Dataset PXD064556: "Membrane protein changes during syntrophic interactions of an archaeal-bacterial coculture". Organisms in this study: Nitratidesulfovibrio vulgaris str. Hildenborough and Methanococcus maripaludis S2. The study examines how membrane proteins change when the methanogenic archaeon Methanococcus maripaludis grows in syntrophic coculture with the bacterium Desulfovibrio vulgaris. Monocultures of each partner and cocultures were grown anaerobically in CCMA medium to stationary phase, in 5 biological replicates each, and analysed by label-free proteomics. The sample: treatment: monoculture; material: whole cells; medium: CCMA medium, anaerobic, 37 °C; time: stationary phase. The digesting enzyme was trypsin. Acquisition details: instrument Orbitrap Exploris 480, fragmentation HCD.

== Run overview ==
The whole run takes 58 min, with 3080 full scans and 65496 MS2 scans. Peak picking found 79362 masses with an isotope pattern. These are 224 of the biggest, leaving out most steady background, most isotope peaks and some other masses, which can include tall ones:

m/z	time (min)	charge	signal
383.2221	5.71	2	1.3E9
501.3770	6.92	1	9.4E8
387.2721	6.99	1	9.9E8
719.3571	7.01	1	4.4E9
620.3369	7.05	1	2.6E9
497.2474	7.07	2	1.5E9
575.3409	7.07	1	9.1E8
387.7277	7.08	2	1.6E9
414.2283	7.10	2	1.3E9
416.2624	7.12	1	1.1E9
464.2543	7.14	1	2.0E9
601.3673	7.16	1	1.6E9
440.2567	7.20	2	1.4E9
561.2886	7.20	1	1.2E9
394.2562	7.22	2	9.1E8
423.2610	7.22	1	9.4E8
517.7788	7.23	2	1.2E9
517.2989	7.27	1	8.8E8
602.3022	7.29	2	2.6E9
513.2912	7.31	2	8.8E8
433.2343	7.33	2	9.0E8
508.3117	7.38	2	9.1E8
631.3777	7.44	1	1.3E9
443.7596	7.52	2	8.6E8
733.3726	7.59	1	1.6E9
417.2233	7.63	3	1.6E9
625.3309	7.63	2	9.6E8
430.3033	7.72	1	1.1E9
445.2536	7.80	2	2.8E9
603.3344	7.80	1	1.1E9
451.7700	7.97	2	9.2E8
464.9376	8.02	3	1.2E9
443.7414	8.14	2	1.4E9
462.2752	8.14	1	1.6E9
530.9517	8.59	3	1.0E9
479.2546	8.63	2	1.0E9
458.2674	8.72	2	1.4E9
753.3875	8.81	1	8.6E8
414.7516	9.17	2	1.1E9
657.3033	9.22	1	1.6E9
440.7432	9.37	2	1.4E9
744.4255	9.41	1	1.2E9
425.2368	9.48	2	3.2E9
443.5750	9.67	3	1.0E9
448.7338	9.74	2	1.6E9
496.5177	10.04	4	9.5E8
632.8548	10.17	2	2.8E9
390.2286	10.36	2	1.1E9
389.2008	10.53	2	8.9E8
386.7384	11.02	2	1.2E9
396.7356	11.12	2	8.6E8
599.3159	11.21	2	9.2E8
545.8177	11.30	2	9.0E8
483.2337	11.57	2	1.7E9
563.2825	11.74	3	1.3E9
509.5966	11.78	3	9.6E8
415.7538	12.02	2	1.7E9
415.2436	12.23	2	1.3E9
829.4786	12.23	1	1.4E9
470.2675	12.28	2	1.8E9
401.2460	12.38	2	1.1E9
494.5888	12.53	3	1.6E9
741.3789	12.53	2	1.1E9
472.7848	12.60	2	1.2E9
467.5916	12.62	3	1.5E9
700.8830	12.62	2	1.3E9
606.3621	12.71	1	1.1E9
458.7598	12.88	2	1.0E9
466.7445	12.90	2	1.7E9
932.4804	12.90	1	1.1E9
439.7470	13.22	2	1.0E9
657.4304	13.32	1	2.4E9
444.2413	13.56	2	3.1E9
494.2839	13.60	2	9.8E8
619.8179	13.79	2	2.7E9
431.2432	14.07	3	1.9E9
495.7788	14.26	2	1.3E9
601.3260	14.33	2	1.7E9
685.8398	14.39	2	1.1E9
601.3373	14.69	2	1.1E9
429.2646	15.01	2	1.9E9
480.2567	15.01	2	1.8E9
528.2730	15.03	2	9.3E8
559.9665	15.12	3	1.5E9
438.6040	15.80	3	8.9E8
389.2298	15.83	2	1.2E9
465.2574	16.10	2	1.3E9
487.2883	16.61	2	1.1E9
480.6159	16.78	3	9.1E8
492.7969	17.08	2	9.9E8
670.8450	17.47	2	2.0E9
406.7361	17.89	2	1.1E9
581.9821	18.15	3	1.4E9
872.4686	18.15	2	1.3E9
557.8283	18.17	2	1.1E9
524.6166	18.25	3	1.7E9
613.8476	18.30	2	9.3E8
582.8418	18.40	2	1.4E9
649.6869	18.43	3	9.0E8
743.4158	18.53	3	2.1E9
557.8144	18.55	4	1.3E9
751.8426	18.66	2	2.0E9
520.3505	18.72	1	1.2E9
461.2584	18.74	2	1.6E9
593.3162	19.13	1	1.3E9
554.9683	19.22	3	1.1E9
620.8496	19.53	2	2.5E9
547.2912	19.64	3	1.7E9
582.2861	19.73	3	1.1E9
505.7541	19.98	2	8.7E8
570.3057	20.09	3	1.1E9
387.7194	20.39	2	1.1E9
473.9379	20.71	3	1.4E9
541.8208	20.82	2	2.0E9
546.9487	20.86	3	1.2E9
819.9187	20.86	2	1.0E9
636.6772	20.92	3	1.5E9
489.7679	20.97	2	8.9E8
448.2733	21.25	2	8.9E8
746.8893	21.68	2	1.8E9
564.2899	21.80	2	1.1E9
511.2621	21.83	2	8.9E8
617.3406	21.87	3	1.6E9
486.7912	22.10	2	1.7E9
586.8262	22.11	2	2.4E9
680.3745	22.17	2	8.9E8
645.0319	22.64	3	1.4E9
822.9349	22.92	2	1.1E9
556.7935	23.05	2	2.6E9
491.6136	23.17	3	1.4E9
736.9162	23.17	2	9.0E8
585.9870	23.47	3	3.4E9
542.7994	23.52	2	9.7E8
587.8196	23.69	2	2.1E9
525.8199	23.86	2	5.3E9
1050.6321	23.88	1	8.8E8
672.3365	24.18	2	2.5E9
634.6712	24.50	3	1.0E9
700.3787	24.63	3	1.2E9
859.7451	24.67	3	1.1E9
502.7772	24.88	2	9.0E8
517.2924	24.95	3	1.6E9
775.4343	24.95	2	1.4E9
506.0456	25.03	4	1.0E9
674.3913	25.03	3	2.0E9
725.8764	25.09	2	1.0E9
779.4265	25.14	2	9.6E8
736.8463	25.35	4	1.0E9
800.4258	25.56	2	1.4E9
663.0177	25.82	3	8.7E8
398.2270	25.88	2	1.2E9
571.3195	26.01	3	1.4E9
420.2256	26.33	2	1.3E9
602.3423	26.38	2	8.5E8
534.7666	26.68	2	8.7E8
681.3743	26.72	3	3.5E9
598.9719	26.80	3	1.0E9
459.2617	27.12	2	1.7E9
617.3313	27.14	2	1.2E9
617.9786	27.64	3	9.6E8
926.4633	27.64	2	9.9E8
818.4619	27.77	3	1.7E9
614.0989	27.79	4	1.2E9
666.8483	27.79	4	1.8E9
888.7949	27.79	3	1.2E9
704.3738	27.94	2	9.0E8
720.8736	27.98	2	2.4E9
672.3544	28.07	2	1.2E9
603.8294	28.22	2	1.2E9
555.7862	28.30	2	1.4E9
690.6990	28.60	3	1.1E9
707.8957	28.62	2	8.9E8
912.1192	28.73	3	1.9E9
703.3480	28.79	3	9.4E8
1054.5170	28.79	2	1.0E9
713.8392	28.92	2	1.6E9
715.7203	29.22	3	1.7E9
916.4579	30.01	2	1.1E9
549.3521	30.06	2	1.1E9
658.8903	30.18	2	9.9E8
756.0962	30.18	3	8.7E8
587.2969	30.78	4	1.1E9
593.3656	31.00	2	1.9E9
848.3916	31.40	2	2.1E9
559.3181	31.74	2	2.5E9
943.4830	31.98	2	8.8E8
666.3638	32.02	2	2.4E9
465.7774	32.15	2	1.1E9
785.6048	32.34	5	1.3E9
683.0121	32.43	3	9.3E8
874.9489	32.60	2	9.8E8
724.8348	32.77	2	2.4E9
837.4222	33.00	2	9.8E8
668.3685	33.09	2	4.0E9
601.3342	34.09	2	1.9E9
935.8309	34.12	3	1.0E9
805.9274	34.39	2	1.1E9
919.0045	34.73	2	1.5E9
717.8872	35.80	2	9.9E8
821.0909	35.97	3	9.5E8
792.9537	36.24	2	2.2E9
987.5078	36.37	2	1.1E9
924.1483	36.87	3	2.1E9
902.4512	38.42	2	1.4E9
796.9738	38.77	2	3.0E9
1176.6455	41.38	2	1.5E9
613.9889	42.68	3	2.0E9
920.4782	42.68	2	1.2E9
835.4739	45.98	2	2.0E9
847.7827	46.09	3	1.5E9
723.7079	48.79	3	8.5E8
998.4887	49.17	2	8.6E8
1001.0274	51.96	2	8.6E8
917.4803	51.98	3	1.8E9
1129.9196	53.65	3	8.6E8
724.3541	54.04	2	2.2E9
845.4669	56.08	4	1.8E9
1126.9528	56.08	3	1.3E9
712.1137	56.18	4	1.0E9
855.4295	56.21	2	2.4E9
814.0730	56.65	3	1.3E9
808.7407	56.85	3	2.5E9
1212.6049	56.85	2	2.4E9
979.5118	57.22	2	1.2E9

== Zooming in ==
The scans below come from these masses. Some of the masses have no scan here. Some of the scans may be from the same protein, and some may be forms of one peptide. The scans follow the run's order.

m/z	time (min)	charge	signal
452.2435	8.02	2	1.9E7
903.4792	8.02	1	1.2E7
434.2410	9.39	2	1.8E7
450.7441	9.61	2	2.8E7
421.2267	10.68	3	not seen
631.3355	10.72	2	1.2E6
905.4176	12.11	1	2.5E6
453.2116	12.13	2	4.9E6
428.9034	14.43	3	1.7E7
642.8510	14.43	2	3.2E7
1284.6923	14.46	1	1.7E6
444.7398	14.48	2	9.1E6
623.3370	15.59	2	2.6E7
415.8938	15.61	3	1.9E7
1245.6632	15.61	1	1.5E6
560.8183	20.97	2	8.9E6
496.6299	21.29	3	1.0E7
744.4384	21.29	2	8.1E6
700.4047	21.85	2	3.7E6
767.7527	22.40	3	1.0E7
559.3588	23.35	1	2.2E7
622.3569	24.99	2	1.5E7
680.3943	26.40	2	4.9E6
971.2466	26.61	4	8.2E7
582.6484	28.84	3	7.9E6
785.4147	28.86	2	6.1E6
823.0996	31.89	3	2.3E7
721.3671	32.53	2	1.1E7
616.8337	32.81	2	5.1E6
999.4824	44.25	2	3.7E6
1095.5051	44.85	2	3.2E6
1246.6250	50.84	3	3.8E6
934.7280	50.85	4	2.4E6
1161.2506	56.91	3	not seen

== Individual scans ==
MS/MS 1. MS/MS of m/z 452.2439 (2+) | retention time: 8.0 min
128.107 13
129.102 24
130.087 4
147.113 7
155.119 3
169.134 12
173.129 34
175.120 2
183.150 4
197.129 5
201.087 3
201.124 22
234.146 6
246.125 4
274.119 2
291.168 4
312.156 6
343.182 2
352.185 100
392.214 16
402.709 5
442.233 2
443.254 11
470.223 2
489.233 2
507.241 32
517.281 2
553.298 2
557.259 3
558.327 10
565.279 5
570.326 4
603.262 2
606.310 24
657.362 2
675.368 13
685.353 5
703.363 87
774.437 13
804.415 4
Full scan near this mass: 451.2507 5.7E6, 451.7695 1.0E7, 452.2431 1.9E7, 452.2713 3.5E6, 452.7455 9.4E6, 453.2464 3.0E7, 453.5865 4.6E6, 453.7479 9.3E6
Proposed peptide: VTPVDTGSK, 99%
From: Tryptophan synthase beta chain (trpB, Q6LYI8)
Explained peaks: 129.102 y1-H2O+; 130.087 y1-NH3+; 147.113 y1+; 169.134 internal PV-CO; 173.129 a2+; 197.129 internal PV; 201.124 b2+; 234.146 y2+; 291.168 y3+; 312.156 internal PVD; 343.182 y7-H2O++; 352.185 y7++; 392.214 y4+; 402.709 y8++; 470.223 internal PVDTG; 489.233 y5-H2O+; 507.241 y5+; 557.259 internal PVDTGS; 606.310 y6+; 685.353 y7-H2O+; 703.363 y7+; 804.415 y8+

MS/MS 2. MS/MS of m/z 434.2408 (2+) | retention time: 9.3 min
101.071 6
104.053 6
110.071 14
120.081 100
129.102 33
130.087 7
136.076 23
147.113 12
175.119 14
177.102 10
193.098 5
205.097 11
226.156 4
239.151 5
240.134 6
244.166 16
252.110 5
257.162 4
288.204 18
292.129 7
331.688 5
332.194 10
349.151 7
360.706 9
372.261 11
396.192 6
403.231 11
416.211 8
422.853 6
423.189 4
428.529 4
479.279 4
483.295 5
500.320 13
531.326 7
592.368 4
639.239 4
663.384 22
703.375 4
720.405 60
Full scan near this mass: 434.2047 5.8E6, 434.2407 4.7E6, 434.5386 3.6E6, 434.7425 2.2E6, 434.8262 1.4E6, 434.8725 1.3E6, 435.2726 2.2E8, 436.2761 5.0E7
Proposed peptide: FGYQKPK, 99%
From: MoaA/nifB/pqqE family (MMP0544, Q6LZS9)
Explained peaks: 101.071 immonium Q; 120.081 immonium F; 129.102 y1-H2O+; 130.087 y1-NH3+; 136.076 immonium Y; 147.113 y1+; 177.102 a2+; 205.097 b2+; 226.156 y2-H2O+; 244.166 y2+; 257.162 internal QK; 292.129 internal YQ; 332.194 y5++; 349.151 internal GYQ; 360.706 y6++; 372.261 y3+; 483.295 y4-NH3+; 500.320 y4+; 663.384 y5+; 703.375 y6-NH3+; 720.405 y6+

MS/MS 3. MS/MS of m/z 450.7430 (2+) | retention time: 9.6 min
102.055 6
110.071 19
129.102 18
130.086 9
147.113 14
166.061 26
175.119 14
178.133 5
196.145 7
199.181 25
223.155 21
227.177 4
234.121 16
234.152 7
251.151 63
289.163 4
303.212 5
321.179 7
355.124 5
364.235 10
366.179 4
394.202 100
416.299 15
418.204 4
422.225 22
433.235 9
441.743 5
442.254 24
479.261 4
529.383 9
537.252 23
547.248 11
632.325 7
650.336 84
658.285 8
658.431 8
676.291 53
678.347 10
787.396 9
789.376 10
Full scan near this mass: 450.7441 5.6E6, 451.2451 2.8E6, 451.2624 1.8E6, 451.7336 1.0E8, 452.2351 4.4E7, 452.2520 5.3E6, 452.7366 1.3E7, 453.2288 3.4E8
Proposed peptide: LHLDTSSK, 95%
From: MoaA/nifB/pqqE family (MMP0544, Q6LZS9)
Explained peaks: 110.071 immonium H; 129.102 y1-H2O+; 130.086 y1-NH3+; 147.113 y1+; 223.155 a2+; 251.151 b2+; 321.179 y3+; 364.235 b3+; 366.179 internal HLD; 394.202 y7++; 422.225 y4+; 441.743 precursor-H2O++; 479.261 b4+; 537.252 y5+; 632.325 y6-H2O+; 650.336 y6+; 787.396 y7+
Probably co-isolated: LIEEENR, charge 2, m/z 451.73; its peaks: 175.119 y1+; 227.177 b2+; 289.163 y2+; 418.204 y3+; 547.248 y4+; 676.291 y5+; 789.376 y6+

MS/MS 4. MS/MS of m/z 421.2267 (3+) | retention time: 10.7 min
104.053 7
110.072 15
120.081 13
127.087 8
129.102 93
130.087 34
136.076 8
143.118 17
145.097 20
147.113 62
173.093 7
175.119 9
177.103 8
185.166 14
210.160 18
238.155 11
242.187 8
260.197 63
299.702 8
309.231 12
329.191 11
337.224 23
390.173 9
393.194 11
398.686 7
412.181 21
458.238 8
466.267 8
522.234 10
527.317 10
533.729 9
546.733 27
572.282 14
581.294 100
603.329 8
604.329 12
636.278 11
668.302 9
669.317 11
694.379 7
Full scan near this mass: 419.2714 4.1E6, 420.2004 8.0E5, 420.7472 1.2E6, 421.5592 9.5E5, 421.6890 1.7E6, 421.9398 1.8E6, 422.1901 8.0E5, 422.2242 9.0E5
Proposed peptide: VLKDAVNEAM[Oxidation]R, 90%
From: Tryptophan synthase beta chain (trpB, Q6LYI8)
Explained peaks: 104.053 immonium M; 175.119 y1+; 185.166 a2+; 329.191 y3-CH4SO+; 393.194 y3+; 458.238 y4-CH4SO+; 522.234 y4+; 527.317 b5+; 572.282 y5-CH4SO+; 636.278 y5+

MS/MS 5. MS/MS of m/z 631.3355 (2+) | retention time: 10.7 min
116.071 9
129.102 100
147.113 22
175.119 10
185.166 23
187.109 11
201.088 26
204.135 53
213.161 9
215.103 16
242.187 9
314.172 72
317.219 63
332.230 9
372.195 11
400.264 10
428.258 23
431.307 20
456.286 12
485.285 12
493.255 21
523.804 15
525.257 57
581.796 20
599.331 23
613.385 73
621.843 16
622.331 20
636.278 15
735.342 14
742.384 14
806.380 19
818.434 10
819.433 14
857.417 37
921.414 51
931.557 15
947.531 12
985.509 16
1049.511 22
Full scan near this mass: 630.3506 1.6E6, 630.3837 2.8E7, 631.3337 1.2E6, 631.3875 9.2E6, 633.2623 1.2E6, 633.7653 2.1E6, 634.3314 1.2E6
Proposed peptide: VLKDAVNEAM[Oxidation]R, 99%
From: Tryptophan synthase beta chain (trpB, Q6LYI8)
Explained peaks: 175.119 y1+; 185.166 a2+; 213.161 b2+; 456.286 b4+; 493.255 y9-CH4SO++; 525.257 y9++; 581.796 y10++; 599.331 precursor-CH4SO++; 622.331 precursor-H2O++; 636.278 y5+; 735.342 y6+; 742.384 y7-CH4SO+; 806.380 y7+; 857.417 y8-CH4SO+; 921.414 y8+; 985.509 y9-CH4SO+; 1049.511 y9+

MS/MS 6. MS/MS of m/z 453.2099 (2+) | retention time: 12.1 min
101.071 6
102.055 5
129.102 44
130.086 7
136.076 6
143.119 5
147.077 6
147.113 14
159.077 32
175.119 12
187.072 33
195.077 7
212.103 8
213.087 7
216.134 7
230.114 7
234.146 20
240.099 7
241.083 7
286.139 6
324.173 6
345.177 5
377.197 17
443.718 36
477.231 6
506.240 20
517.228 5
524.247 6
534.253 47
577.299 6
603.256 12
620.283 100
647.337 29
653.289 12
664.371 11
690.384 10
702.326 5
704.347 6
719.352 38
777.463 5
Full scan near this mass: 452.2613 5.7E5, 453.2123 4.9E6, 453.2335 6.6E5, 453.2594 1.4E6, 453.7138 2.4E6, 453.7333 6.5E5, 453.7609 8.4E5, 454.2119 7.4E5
Proposed peptide: DAVNEAMR, 90%
From: Tryptophan synthase beta chain (trpB, Q6LYI8)
Explained peaks: 102.055 immonium E; 159.077 a2+; 175.119 y1+; 187.072 b2+; 286.139 b3+; 377.197 y3+; 506.240 y4+; 603.256 y5-NH3+; 620.283 y5+; 702.326 y6-NH3+; 719.352 y6+

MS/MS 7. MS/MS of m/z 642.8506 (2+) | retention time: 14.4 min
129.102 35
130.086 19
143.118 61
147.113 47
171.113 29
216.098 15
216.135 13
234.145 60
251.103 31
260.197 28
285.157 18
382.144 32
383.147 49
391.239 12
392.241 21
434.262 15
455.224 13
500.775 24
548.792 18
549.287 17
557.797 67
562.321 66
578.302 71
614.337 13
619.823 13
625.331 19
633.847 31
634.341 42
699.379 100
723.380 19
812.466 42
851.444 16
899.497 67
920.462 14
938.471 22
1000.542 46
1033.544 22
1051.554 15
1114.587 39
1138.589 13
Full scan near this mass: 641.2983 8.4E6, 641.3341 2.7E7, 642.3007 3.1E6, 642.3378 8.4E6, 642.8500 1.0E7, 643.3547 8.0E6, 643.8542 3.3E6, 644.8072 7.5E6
Proposed peptide: GLNTSLHGASISK, 99%
From: Tryptophan synthase beta chain (trpB, Q6LYI8)
Explained peaks: 129.102 y1-H2O+; 130.086 y1-NH3+; 143.118 a2+; 147.113 y1+; 171.113 b2+; 216.098 internal NT; 216.135 y2-H2O+; 234.145 y2+; 285.157 b3+; 434.262 y4+; 455.224 b5-H2O+; 500.775 y10++; 548.792 y11-H2O++; 549.287 y11-NH3++; 557.797 y11++; 562.321 y6+; 614.337 y12++; 633.847 precursor-H2O++; 634.341 precursor-NH3++; 699.379 y7+; 723.380 b7+; 812.466 y8+; 851.444 b9+; 899.497 y9+; 920.462 b10-H2O+; 938.471 b10+; 1000.542 y10+; 1033.544 b11-H2O+; 1051.554 b11+; 1114.587 y11+; 1138.589 b12+

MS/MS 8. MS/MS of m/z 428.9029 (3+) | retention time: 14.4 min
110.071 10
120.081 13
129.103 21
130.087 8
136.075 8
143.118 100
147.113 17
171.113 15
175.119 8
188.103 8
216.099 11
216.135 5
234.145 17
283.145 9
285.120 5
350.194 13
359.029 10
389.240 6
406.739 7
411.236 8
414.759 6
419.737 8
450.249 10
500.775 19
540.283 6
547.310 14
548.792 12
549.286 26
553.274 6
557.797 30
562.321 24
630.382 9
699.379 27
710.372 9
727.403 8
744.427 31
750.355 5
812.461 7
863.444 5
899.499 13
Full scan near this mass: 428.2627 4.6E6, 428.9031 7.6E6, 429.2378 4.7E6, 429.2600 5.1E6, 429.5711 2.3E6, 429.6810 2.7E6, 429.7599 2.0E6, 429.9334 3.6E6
The same neutral mass as scan 7, at another charge and at about the same time. The peaks in common include scan 7's y1+, y2+, y6+, y7+, y8+, y9+, y10++ and y11++.
Proposed peptide: GLNTSLHGASISK, 99%
From: Tryptophan synthase beta chain (trpB, Q6LYI8)
Explained peaks: 110.071 immonium H; 129.103 y1-H2O+; 130.087 y1-NH3+; 143.118 a2+; 147.113 y1+; 171.113 b2+; 188.103 internal NT-CO; 216.099 internal NT; 216.135 y2-H2O+; 234.145 y2+; 350.194 y7++; 406.739 y8++; 450.249 y9++; 500.775 y10++; 548.792 y11-H2O++; 549.286 y11-NH3++; 557.797 y11++; 562.321 y6+; 699.379 y7+; 812.461 y8+; 899.499 y9+

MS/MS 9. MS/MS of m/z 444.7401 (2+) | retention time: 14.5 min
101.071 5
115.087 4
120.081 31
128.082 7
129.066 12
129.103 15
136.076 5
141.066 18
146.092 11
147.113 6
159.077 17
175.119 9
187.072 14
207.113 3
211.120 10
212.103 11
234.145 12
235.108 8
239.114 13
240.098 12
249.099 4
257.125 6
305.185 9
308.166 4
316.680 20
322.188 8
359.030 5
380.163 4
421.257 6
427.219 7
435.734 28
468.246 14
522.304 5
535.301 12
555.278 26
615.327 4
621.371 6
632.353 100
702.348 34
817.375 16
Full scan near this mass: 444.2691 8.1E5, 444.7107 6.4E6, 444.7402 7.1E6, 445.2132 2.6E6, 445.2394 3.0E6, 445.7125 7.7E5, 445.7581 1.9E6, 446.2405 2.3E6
Proposed peptide: QQPNVFR, 99%
From: Tryptophan synthase beta chain (trpB, Q6LYI8)
Explained peaks: 101.071 a1+; 120.081 immonium F; 175.119 y1+; 212.103 internal PN; 239.114 b2-H2O+; 240.098 b2-NH3+; 257.125 b2+; 308.166 y5-NH3++; 316.680 y5++; 322.188 y2+; 421.257 y3+; 435.734 precursor-H2O++; 535.301 y4+; 615.327 y5-NH3+; 632.353 y5+

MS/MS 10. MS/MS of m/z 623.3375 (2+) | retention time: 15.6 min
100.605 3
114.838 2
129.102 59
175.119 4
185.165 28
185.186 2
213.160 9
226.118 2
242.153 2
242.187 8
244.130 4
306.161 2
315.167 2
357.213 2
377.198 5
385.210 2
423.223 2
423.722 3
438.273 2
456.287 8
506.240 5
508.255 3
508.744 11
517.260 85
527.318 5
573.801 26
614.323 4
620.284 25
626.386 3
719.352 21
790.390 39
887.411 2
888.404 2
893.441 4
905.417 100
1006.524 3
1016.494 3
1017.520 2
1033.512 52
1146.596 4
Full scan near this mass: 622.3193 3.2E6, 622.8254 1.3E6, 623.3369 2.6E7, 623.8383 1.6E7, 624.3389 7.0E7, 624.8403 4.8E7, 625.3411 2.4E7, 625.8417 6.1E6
Relative to scan 5, the neutral mass is about 16.00 Da lighter. Shared peaks include scan 5's b2+, b4+ and y1+. Moved by the same mass: scan 5's y5+ to 620.284, y6+ to 719.352, y7+ to 790.390, y8+ to 905.417, y9+ to 1033.512.
Proposed peptide: VLKDAVNEAMR, 99%
From: Tryptophan synthase beta chain (trpB, Q6LYI8)
Explained peaks: 175.119 y1+; 185.165 a2+; 213.160 b2+; 242.187 internal LK; 244.130 internal KD; 306.161 y2+; 315.167 internal KDA; 357.213 internal LKD; 377.198 y3+; 438.273 b4-H2O+; 456.287 b4+; 506.240 y4+; 508.255 y9-H2O++; 508.744 y9-NH3++; 517.260 y9++; 527.318 b5+; 573.801 y10++; 620.284 y5+; 626.386 b6+; 719.352 y6+; 790.390 y7+; 887.411 y8-H2O+; 905.417 y8+; 1016.494 y9-NH3+; 1033.512 y9+; 1146.596 y10+

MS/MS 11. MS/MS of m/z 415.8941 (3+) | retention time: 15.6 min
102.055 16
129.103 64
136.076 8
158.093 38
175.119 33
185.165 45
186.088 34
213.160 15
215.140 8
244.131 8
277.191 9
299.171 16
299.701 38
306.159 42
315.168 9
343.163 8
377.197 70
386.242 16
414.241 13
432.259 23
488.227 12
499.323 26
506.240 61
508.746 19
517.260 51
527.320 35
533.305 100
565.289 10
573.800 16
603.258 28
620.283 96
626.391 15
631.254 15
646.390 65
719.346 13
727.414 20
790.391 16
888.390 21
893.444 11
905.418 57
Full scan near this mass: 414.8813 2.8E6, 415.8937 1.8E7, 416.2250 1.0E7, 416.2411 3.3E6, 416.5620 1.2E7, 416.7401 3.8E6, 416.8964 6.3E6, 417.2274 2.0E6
Same neutral mass as scan 10, at another charge and at about the same time. The peaks in common include scan 10's y3+, y4+, y5+, y6+, y7+, y8+, y9++ and y10++.
Proposed peptide: VLKDAVNEAMR, 99%
From: Tryptophan synthase beta chain (trpB, Q6LYI8)
Explained peaks: 102.055 immonium E; 158.093 y1-NH3+; 175.119 y1+; 185.165 a2+; 213.160 b2+; 244.131 internal KD; 306.159 y2+; 315.168 internal KDA; 343.163 internal VNE; 377.197 y3+; 488.227 y4-H2O+; 499.323 a5+; 506.240 y4+; 508.746 y9-NH3++; 517.260 y9++; 527.320 b5+; 565.289 y10-NH3++; 573.800 y10++; 603.258 y5-NH3+; 620.283 y5+; 626.391 b6+; 719.346 y6+; 790.391 y7+; 888.390 y8-NH3+; 905.418 y8+
Probably co-isolated: NAITSIGR, charge 2, m/z 416.24; its peaks: 186.088 b2+; 299.171 b3+; 432.259 y4+; 533.305 y5+; 646.390 y6+

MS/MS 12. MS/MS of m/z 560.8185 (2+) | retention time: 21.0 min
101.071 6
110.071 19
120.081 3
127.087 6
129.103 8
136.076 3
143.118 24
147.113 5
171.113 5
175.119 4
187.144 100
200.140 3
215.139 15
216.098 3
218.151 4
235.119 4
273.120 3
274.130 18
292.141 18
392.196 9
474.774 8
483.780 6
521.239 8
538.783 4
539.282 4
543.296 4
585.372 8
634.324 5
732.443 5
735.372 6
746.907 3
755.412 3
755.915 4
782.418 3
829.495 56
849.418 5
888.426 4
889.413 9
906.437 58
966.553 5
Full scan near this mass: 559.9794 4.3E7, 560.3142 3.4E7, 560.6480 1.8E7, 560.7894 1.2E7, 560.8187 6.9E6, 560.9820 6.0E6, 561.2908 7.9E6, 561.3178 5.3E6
Proposed peptide: GPHPFPTIVR, 95%
From: Tryptophan synthase beta chain (trpB, Q6LYI8)
Explained peaks: 110.071 immonium H; 120.081 immonium F; 127.087 a2+; 175.119 y1+; 274.130 b3-H2O+; 292.141 b3+; 474.774 y8-H2O++; 483.780 y8++; 585.372 y5+; 732.443 y6+; 829.495 y7+; 966.553 y8+

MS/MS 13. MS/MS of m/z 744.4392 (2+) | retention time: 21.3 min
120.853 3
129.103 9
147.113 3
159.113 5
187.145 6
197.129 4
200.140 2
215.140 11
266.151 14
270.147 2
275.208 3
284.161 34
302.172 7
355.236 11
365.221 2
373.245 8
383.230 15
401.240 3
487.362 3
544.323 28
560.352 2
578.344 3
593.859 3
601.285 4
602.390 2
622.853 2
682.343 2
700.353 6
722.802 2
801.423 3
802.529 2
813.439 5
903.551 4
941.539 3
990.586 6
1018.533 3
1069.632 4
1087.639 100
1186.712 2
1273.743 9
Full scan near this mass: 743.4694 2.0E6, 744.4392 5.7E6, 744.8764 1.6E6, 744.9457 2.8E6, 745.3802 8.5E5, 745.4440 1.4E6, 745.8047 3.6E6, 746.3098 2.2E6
Proposed peptide: LTSVPSTSIDVIKK, 99%
From: MoaA/nifB/pqqE family (MMP0544, Q6LZS9)
Explained peaks: 129.103 y1-H2O+; 147.113 y1+; 187.145 a2+; 197.129 b2-H2O+; 215.140 b2+; 275.208 y2+; 284.161 b3-H2O+; 302.172 b3+; 373.245 a4+; 383.230 b4-H2O+; 401.240 b4+; 487.362 y4+; 544.323 y10++; 593.859 y11++; 601.285 internal PSTSID; 602.390 y5+; 903.551 y8+; 990.586 y9+; 1069.632 y10-H2O+; 1087.639 y10+; 1186.712 y11+; 1273.743 y12+

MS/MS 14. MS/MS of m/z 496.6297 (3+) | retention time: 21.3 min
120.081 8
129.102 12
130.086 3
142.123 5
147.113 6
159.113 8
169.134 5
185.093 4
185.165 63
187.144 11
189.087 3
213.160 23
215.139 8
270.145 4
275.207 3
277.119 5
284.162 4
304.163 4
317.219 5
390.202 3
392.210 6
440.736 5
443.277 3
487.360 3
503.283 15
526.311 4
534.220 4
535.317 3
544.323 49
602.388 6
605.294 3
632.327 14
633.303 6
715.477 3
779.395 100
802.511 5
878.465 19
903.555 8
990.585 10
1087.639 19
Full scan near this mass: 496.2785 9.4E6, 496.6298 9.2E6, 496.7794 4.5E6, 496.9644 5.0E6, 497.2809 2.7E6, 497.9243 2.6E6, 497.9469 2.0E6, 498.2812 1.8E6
The same neutral mass as scan 13, at another charge and at about the same time. Recurring here: scan 13's y1+, y2+, y4+, y5+, y8+, y9+, y10+ and y10++.
Proposed peptide: LTSVPSTSIDVIKK, 99%
From: MoaA/nifB/pqqE family (MMP0544, Q6LZS9)
Explained peaks: 129.102 y1-H2O+; 130.086 y1-NH3+; 147.113 y1+; 187.144 a2+; 215.139 b2+; 275.207 y2+; 284.162 b3-H2O+; 443.277 y8-H2O++; 487.360 y4+; 535.317 y10-H2O++; 544.323 y10++; 602.388 y5+; 715.477 y6+; 802.511 y7+; 903.555 y8+; 990.585 y9+; 1087.639 y10+
Probably co-isolated: IVFEGEAVK, charge 2, m/z 496.28; its peaks: 213.160 b2+; 317.219 y3+; 503.283 y5+; 632.327 y6+; 779.395 y7+; 878.465 y8+

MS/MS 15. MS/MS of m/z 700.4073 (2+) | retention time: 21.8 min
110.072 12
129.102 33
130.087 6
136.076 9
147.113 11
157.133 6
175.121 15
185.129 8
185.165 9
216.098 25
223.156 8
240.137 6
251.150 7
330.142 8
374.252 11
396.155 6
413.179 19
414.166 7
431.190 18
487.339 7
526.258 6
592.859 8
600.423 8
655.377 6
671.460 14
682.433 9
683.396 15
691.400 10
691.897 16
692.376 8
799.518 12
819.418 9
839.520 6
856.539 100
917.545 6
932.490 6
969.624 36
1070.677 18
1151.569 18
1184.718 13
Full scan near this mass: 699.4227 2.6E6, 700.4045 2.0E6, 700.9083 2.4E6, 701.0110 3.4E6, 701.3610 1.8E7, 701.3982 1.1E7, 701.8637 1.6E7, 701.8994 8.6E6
Proposed peptide: TNNTIGQALLAKR, 99%
From: Tryptophan synthase beta chain (trpB, Q6LYI8)
Explained peaks: 157.133 internal AL-CO; 175.121 y1+; 185.129 internal AL; 216.098 b2+; 330.142 b3+; 374.252 y3+; 413.179 b4-H2O+; 414.166 b4-NH3+; 431.190 b4+; 487.339 y4+; 526.258 b5-H2O+; 592.859 y11++; 600.423 y5+; 671.460 y6+; 691.400 precursor-H2O++; 691.897 precursor-NH3++; 799.518 y7+; 839.520 y8-NH3+; 856.539 y8+; 969.624 y9+; 1070.677 y10+; 1184.718 y11+

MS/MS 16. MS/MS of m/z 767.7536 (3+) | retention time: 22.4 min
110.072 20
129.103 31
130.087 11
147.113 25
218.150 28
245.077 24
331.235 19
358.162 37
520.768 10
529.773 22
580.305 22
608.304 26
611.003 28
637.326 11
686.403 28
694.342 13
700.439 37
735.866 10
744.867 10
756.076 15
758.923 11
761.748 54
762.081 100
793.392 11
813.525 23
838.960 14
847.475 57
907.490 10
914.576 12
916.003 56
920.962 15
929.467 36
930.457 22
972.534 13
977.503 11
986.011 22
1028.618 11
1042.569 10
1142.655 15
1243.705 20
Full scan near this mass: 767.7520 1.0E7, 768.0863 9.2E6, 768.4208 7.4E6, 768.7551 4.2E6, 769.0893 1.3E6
Proposed peptide: EDLLHGGAHKTNNTIGQALLAK, 99%
From: Tryptophan synthase beta chain (trpB, Q6LYI8)
Explained peaks: 110.072 immonium H; 129.103 y1-H2O+; 130.087 y1-NH3+; 147.113 y1+; 218.150 y2+; 245.077 b2+; 331.235 y3+; 358.162 b3+; 520.768 b10-H2O++; 529.773 b10++; 580.305 b11++; 608.304 b5+; 637.326 b12++; 686.403 y13++; 694.342 b13++; 700.439 y7+; 735.866 b14-H2O++; 744.867 b14++; 761.748 precursor-H2O+++; 762.081 precursor-NH3+++; 793.392 b8+; 813.525 y8+; 838.960 y17-NH3++; 847.475 y17++; 907.490 y18-NH3++; 914.576 y9+; 916.003 y18++; 920.962 b18-NH3++; 929.467 b18++; 930.457 b9+; 972.534 y19++; 977.503 b19-NH3++; 986.011 b19++; 1028.618 y10+; 1142.655 y11+; 1243.705 y12+

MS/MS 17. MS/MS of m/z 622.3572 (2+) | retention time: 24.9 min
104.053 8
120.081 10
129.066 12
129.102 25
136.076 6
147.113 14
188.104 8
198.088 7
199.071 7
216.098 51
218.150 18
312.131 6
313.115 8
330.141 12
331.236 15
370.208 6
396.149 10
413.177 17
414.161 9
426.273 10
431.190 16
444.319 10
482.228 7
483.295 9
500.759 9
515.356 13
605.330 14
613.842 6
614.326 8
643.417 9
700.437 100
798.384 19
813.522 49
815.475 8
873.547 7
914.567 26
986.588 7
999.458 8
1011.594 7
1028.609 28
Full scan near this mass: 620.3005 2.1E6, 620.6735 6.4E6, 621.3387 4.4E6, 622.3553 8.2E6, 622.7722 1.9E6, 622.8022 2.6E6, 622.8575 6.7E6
Compared with scan 15, this peptide measures about 156.10 Da lighter. The peaks in common include scan 15's b2+, b3+ and b4+. Shifted by that mass: scan 15's y3+ to 218.150 (y2+ here), y4+ to 331.236 (y3+ here), y5+ to 444.319 (y4+ here), y6+ to 515.356 (y5+ here), y7+ to 643.417 (y6+ here).
Proposed peptide: TNNTIGQALLAK, 99%
From: Tryptophan synthase beta chain (trpB, Q6LYI8)
Explained peaks: 129.102 y1-H2O+; 147.113 y1+; 188.104 a2+; 198.088 b2-H2O+; 199.071 b2-NH3+; 216.098 b2+; 218.150 y2+; 312.131 b3-H2O+; 313.115 b3-NH3+; 330.141 b3+; 331.236 y3+; 370.208 internal IGQA; 413.177 b4-H2O+; 414.161 b4-NH3+; 426.273 internal QALL; 431.190 b4+; 444.319 y4+; 515.356 y5+; 613.842 precursor-NH3++; 643.417 y6+; 700.437 y7+; 813.522 y8+; 914.567 y9+; 1011.594 y10-NH3+; 1028.609 y10+

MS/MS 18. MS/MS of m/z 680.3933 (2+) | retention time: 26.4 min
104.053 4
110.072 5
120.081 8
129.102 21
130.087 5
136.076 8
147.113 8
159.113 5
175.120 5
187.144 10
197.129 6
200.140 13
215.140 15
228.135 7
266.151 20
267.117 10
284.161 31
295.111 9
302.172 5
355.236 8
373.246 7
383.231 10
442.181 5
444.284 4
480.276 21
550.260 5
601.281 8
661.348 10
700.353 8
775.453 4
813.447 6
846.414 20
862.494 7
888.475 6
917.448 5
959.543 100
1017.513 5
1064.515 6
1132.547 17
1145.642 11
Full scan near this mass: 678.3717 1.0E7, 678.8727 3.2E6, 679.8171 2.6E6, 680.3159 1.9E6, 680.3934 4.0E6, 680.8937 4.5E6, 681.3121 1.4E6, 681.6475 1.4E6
Relative to scan 13, the neutral mass is about 128.09 Da lighter. The peaks in common include that scan's b2+, b3+ and y1+. Shifted by that mass, divided by the ion's charge: that scan's y8+ to 775.453 (y7+ here), y9+ to 862.494 (y8+ here), y10+ to 959.543 (y9+ here), y10++ to 480.276 (y9++ here), y12+ to 1145.642 (y11+ here).
Proposed peptide: LTSVPSTSIDVIK, 99%
From: MoaA/nifB/pqqE family (MMP0544, Q6LZS9)
Explained peaks: 129.102 y1-H2O+; 130.087 y1-NH3+; 147.113 y1+; 187.144 a2+; 197.129 b2-H2O+; 215.140 b2+; 284.161 b3-H2O+; 302.172 b3+; 383.231 b4-H2O+; 480.276 y9++; 601.281 internal PSTSID; 775.453 y7+; 862.494 y8+; 959.543 y9+; 1145.642 y11+

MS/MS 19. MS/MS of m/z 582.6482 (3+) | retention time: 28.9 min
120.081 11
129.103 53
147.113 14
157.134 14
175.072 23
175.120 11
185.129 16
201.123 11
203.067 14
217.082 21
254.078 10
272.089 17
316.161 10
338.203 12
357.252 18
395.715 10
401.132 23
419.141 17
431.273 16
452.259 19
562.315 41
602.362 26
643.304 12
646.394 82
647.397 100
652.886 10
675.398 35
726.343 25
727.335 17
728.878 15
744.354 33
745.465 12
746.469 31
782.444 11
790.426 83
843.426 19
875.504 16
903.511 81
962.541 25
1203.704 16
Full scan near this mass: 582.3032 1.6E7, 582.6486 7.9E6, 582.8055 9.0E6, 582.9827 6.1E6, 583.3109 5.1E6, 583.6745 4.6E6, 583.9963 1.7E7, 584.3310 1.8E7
Proposed peptide: GDKDLNTVIDIMQKR, 99%
From: Tryptophan synthase beta chain (trpB, Q6LYI8)
Explained peaks: 175.120 y1+; 201.123 internal TV; 338.203 y5++; 395.715 y6++; 431.273 y3+; 452.259 y7++; 562.315 y4+; 643.304 b6+; 675.398 y5+; 726.343 b7-H2O+; 727.335 b7-NH3+; 744.354 b7+; 790.426 y6+; 843.426 b8+; 903.511 y7+

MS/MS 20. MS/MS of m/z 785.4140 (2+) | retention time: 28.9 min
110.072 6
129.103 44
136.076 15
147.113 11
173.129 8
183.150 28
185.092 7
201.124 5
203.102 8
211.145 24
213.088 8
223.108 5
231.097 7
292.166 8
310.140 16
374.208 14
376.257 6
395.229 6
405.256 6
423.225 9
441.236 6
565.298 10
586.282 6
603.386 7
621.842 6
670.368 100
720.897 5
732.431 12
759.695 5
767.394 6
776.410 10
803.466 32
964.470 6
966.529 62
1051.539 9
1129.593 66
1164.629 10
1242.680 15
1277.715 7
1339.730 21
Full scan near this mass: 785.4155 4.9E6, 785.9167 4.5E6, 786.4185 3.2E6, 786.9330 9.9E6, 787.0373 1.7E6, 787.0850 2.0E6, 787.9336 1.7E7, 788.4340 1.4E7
Proposed peptide: ETPLYYAENLTKK, 99%
From: Tryptophan synthase beta chain (trpB, Q6LYI8)
Explained peaks: 129.103 y1-H2O+; 136.076 immonium Y; 147.113 y1+; 183.150 internal PL-CO; 203.102 a2+; 211.145 internal PL; 213.088 b2-H2O+; 231.097 b2+; 310.140 b3-H2O+; 374.208 internal PLY; 376.257 y3+; 423.225 b4-H2O+; 441.236 b4+; 565.298 y9++; 603.386 y5+; 621.842 y10++; 670.368 y11++; 720.897 y12++; 732.431 y6+; 776.410 precursor-H2O++; 803.466 y7+; 966.529 y8+; 1129.593 y9+; 1242.680 y10+; 1339.730 y11+

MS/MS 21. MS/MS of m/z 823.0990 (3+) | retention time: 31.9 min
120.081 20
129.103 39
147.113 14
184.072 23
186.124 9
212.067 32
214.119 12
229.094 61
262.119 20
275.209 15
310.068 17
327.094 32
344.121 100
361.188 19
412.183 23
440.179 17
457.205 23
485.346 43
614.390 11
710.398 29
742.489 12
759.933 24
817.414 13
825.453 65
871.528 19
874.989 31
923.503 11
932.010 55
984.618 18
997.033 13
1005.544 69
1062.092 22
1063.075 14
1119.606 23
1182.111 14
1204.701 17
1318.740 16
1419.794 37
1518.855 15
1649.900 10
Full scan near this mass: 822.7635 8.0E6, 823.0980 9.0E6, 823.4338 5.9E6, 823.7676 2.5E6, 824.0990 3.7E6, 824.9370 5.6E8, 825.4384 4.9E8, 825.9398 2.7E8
Proposed peptide: NNDLFNVMVTNGYIEKEPLKK as its M+1 isotope, 99%
From: MoaA/nifB/pqqE family (MMP0544, Q6LZS9)
Explained peaks: 120.081 immonium F; 129.103 y1-H2O+; 147.113 y1+; 186.124 internal NV-CO; 212.067 b2-NH3+; 214.119 internal NV; 229.094 b2+; 262.119 internal FN; 275.209 y2+; 327.094 b3-NH3+; 344.121 b3+; 361.188 internal FNV; 440.179 b4-NH3+; 457.205 b4+; 485.346 y4+; 614.390 y5+; 710.398 y12++; 742.489 y6+; 759.933 y13++; 825.453 y14++; 871.528 y7+; 874.989 y15++; 923.503 y16-NH3++; 932.010 y16++; 984.618 y8+; 997.033 y17-NH3++; 1005.544 y17++; 1062.092 y18++; 1119.606 y19++; 1204.701 y10+; 1318.740 y11+; 1419.794 y12+; 1518.855 y13+; 1649.900 y14+

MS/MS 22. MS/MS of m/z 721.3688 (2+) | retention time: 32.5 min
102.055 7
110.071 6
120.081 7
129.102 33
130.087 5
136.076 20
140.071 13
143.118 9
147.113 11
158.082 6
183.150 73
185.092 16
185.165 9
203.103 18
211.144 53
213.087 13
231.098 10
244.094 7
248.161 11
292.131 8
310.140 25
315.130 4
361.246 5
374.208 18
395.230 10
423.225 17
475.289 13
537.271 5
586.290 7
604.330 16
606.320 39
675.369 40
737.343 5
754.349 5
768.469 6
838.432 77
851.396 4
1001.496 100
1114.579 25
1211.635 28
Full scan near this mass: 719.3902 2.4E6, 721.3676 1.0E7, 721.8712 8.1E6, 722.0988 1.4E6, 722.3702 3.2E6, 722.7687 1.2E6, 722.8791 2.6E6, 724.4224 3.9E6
Against scan 20, the neutral mass is about 128.09 Da lighter. Recurring here: scan 20's b2+ and y1+. Shifted by that mass: that scan's y3+ to 248.161 (y2+ here), y5+ to 475.289 (y4+ here), y6+ to 604.330 (y5+ here), y7+ to 675.369 (y6+ here), y8+ to 838.432 (y7+ here).
Proposed peptide: ETPLYYAENLTK, 99%
From: Tryptophan synthase beta chain (trpB, Q6LYI8)
Explained peaks: 102.055 a1+; 129.102 y1-H2O+; 130.087 y1-NH3+; 136.076 immonium Y; 147.113 y1+; 183.150 internal PL-CO; 203.103 a2+; 211.144 internal PL; 213.087 b2-H2O+; 231.098 b2+; 244.094 internal EN; 248.161 y2+; 310.140 b3-H2O+; 315.130 internal AEN; 361.246 y3+; 374.208 internal PLY; 423.225 b4-H2O+; 475.289 y4+; 537.271 internal PLYY; 586.290 b5-H2O+; 604.330 y5+; 606.320 y10++; 675.369 y6+; 838.432 y7+; 1001.496 y8+; 1114.579 y9+; 1211.635 y10+

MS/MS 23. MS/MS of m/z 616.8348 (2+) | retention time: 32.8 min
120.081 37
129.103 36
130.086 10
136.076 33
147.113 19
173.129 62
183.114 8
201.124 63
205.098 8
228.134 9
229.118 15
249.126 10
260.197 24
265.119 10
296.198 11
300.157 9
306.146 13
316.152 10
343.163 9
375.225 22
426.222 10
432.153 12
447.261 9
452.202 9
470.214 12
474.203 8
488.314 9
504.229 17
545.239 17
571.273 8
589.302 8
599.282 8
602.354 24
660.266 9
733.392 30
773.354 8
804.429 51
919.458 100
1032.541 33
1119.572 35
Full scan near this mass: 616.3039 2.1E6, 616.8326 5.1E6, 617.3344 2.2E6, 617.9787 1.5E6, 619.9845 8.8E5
Proposed peptide: LSIDAMNIDIK, 99%
From: MoaA/nifB/pqqE family (MMP0544, Q6LZS9)
Explained peaks: 129.103 y1-H2O+; 130.086 y1-NH3+; 147.113 y1+; 173.129 a2+; 183.114 b2-H2O+; 201.124 b2+; 228.134 internal NI; 229.118 internal ID; 260.197 y2+; 296.198 b3-H2O+; 300.157 internal IDA; 316.152 internal SID; 343.163 internal NID; 375.225 y3+; 432.153 internal DAMN; 474.203 internal MNID; 488.314 y4+; 602.354 y5+; 733.392 y6+; 804.429 y7+; 919.458 y8+; 1032.541 y9+; 1119.572 y10+

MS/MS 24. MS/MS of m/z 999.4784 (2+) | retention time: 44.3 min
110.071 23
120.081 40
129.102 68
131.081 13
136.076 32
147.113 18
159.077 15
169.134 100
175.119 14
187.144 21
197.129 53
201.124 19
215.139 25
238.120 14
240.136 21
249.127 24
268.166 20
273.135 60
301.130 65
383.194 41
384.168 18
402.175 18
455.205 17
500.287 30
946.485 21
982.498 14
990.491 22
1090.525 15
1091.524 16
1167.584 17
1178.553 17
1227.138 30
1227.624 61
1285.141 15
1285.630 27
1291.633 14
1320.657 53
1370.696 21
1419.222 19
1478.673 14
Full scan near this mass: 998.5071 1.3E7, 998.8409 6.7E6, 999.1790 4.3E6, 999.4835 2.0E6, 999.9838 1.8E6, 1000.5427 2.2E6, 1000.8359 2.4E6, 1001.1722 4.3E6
Proposed peptide: NWTATFENTHYLIGTVM, 75%; or another sequence or form, 25%
From: Tryptophan synthase beta chain (trpB, Q6LYI8), if the peptide is right
Explained peaks: 110.071 immonium H; 120.081 immonium F; 136.076 immonium Y; 249.127 y2+; 273.135 a2+; 301.130 b2+; 384.168 b3-H2O+; 402.175 b3+; 455.205 b4-H2O+; 1478.673 b12+

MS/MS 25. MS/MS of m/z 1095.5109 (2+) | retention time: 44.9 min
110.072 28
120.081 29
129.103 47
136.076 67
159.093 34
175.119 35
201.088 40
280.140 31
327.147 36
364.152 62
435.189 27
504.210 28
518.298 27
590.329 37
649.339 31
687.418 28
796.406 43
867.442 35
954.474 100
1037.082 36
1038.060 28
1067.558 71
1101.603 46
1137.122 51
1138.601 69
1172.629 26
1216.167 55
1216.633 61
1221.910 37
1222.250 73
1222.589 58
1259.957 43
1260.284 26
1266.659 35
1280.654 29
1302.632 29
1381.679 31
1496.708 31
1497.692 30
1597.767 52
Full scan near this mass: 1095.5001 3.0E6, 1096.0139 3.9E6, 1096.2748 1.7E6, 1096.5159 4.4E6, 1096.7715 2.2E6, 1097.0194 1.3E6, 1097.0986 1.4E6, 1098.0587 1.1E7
Proposed peptide: AEYASATDDQALSAFMELTR, 99%
From: Tryptophan synthase beta chain (trpB, Q6LYI8)
Explained peaks: 120.081 immonium F; 136.076 immonium Y; 175.119 y1+; 201.088 b2+; 364.152 b3+; 435.189 b4+; 504.210 b5-H2O+; 518.298 y4+; 649.339 y5+; 796.406 y6+; 867.442 y7+; 954.474 y8+; 1067.558 y9+; 1138.601 y10+; 1266.659 y11+; 1381.679 y12+; 1496.708 y13+; 1597.767 y14+

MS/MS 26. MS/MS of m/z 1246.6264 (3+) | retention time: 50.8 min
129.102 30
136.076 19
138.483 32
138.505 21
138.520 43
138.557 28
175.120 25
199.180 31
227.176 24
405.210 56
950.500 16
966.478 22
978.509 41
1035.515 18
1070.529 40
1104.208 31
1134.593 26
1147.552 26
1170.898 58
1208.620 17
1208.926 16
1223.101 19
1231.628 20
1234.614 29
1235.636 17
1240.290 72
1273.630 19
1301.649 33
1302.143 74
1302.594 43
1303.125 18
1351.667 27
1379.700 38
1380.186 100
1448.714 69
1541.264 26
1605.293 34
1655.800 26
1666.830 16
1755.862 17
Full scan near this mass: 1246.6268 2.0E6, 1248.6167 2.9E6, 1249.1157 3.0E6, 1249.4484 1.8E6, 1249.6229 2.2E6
Proposed peptide: IIAETGAGQ[Deamidated]HGVGTSMAGALFGLETEIFMGRLDTER as its M+1 isotope, 40%; or IIAETGAGQHGVGTSMAGALFGLETEIFMGRLDTER as its M+2 isotope, 20%; or another sequence or form, 40%
A deamidated peptide is hard to tell from a heavier isotope of the unmodified one.
From: Tryptophan synthase beta chain (trpB, Q6LYI8), if the peptide is right
Explained peaks under the best match: 175.120 y1+; 199.180 a2+; 227.176 b2+; 405.210 y3+; 1170.898 y34+++; 1240.290 precursor-H2O+++; 1301.649 y24++; 1302.143 y24++ isotope; 1379.700 y26++; 1541.264 y29++; 1605.293 y31++; 1655.800 y32++; 1666.830 b33++; 1755.862 y34++

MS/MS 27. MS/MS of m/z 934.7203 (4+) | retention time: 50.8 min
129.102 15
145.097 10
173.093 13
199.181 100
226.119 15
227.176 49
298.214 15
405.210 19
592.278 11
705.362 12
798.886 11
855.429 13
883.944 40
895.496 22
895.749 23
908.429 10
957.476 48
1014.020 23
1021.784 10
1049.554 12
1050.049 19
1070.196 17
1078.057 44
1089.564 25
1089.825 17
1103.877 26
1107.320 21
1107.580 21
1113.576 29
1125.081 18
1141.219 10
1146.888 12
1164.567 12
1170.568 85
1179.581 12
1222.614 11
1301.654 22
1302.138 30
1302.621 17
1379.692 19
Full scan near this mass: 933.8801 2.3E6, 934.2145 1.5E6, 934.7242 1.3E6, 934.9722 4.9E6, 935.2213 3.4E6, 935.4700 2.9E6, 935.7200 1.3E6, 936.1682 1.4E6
Proposed peptide: IIAETGAGQHGVGTSMAGALFGLETEIFMGRLDTER, 90%
From: Tryptophan synthase beta chain (trpB, Q6LYI8)
Explained peaks: 199.181 a2+; 227.176 b2+; 298.214 b3+; 405.210 y3+; 798.886 y13++; 855.429 b19++; 883.944 y15++; 957.476 y16++; 1014.020 b22++; 1049.554 y18++; 1050.049 y18++ isotope; 1070.196 y31+++; 1078.057 y19++; 1103.877 y32+++; 1113.576 y20++; 1146.888 y33+++; 1170.568 y34+++; 1222.614 y22++; 1301.654 y24++; 1379.692 b15+

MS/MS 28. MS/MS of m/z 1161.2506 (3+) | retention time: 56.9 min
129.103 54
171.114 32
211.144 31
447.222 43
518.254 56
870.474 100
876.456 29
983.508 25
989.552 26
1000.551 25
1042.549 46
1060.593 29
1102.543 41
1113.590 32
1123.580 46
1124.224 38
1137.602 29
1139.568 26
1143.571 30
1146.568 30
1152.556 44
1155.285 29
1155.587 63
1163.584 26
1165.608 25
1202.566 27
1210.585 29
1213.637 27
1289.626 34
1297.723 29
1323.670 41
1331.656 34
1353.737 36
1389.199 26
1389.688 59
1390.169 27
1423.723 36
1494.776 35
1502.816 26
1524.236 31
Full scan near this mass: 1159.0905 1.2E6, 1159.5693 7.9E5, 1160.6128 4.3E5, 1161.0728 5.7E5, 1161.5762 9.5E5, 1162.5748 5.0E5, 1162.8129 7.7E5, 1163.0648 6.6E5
Proposed peptide: unassigned

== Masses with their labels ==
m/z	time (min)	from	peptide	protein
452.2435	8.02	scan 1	VTPVDTGSK	trpB
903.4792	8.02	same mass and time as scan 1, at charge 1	VTPVDTGSK	trpB
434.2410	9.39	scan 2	FGYQKPK	MoaA/nifB/pqqE family (Q6LZS9)
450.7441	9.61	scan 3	LHLDTSSK	MoaA/nifB/pqqE family (Q6LZS9)
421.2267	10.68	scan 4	VLKDAVNEAM[Oxidation]R	trpB
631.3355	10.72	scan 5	VLKDAVNEAM[Oxidation]R	trpB
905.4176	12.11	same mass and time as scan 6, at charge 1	DAVNEAMR	trpB
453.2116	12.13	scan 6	DAVNEAMR	trpB
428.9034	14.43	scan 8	GLNTSLHGASISK	trpB
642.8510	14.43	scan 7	GLNTSLHGASISK	trpB
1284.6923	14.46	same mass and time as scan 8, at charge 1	GLNTSLHGASISK	trpB
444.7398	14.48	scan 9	QQPNVFR	trpB
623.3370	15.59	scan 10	VLKDAVNEAMR	trpB
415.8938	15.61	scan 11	VLKDAVNEAMR	trpB
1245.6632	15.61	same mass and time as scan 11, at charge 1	VLKDAVNEAMR	trpB
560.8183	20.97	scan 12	GPHPFPTIVR	trpB
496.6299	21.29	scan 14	LTSVPSTSIDVIKK	MoaA/nifB/pqqE family (Q6LZS9)
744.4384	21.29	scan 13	LTSVPSTSIDVIKK	MoaA/nifB/pqqE family (Q6LZS9)
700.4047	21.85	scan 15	TNNTIGQALLAKR	trpB
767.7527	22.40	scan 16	EDLLHGGAHKTNNTIGQALLAK	trpB
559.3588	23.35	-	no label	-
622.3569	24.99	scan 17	TNNTIGQALLAK	trpB
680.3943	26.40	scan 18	LTSVPSTSIDVIK	MoaA/nifB/pqqE family (Q6LZS9)
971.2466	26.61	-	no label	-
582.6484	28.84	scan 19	GDKDLNTVIDIMQKR	trpB
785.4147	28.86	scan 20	ETPLYYAENLTKK	trpB
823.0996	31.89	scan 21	NNDLFNVMVTNGYIEKEPLKK as its M+1 isotope	MoaA/nifB/pqqE family (Q6LZS9)
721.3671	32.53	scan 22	ETPLYYAENLTK	trpB
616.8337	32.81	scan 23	LSIDAMNIDIK	MoaA/nifB/pqqE family (Q6LZS9)
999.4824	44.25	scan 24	NWTATFENTHYLIGTVM (uncertain)	trpB, if the peptide is right
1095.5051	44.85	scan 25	AEYASATDDQALSAFMELTR	trpB
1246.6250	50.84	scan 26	IIAETGAGQ[Deamidated]HGVGTSMAGALFGLETEIFMGRLDTER as its M+1 isotope (only a guess)	trpB, if the peptide is right
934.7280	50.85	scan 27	IIAETGAGQHGVGTSMAGALFGLETEIFMGRLDTER	trpB
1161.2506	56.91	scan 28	no label	-

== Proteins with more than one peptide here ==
- Scans 1, 4, 5, 6, 7, 8, 9, 10, 11, 12, 15, 16, 17, 19, 20, 22, 25 and 27: 14 peptides of Tryptophan synthase beta chain (trpB, Q6LYI8). These scans cover residues 54-66, 77-99, 105-147, 155-174, 192-201, 260-272, 321-340 and 378-392 of its 394 residues. Scans 24 and 26 may belong here too.
- Scans 2, 3, 13, 14, 18, 21 and 23: 6 peptides of MoaA/nifB/pqqE family (MMP0544, Q6LZS9). These scans cover residues 148-179, 255-268 and 307-321 of its 336 residues.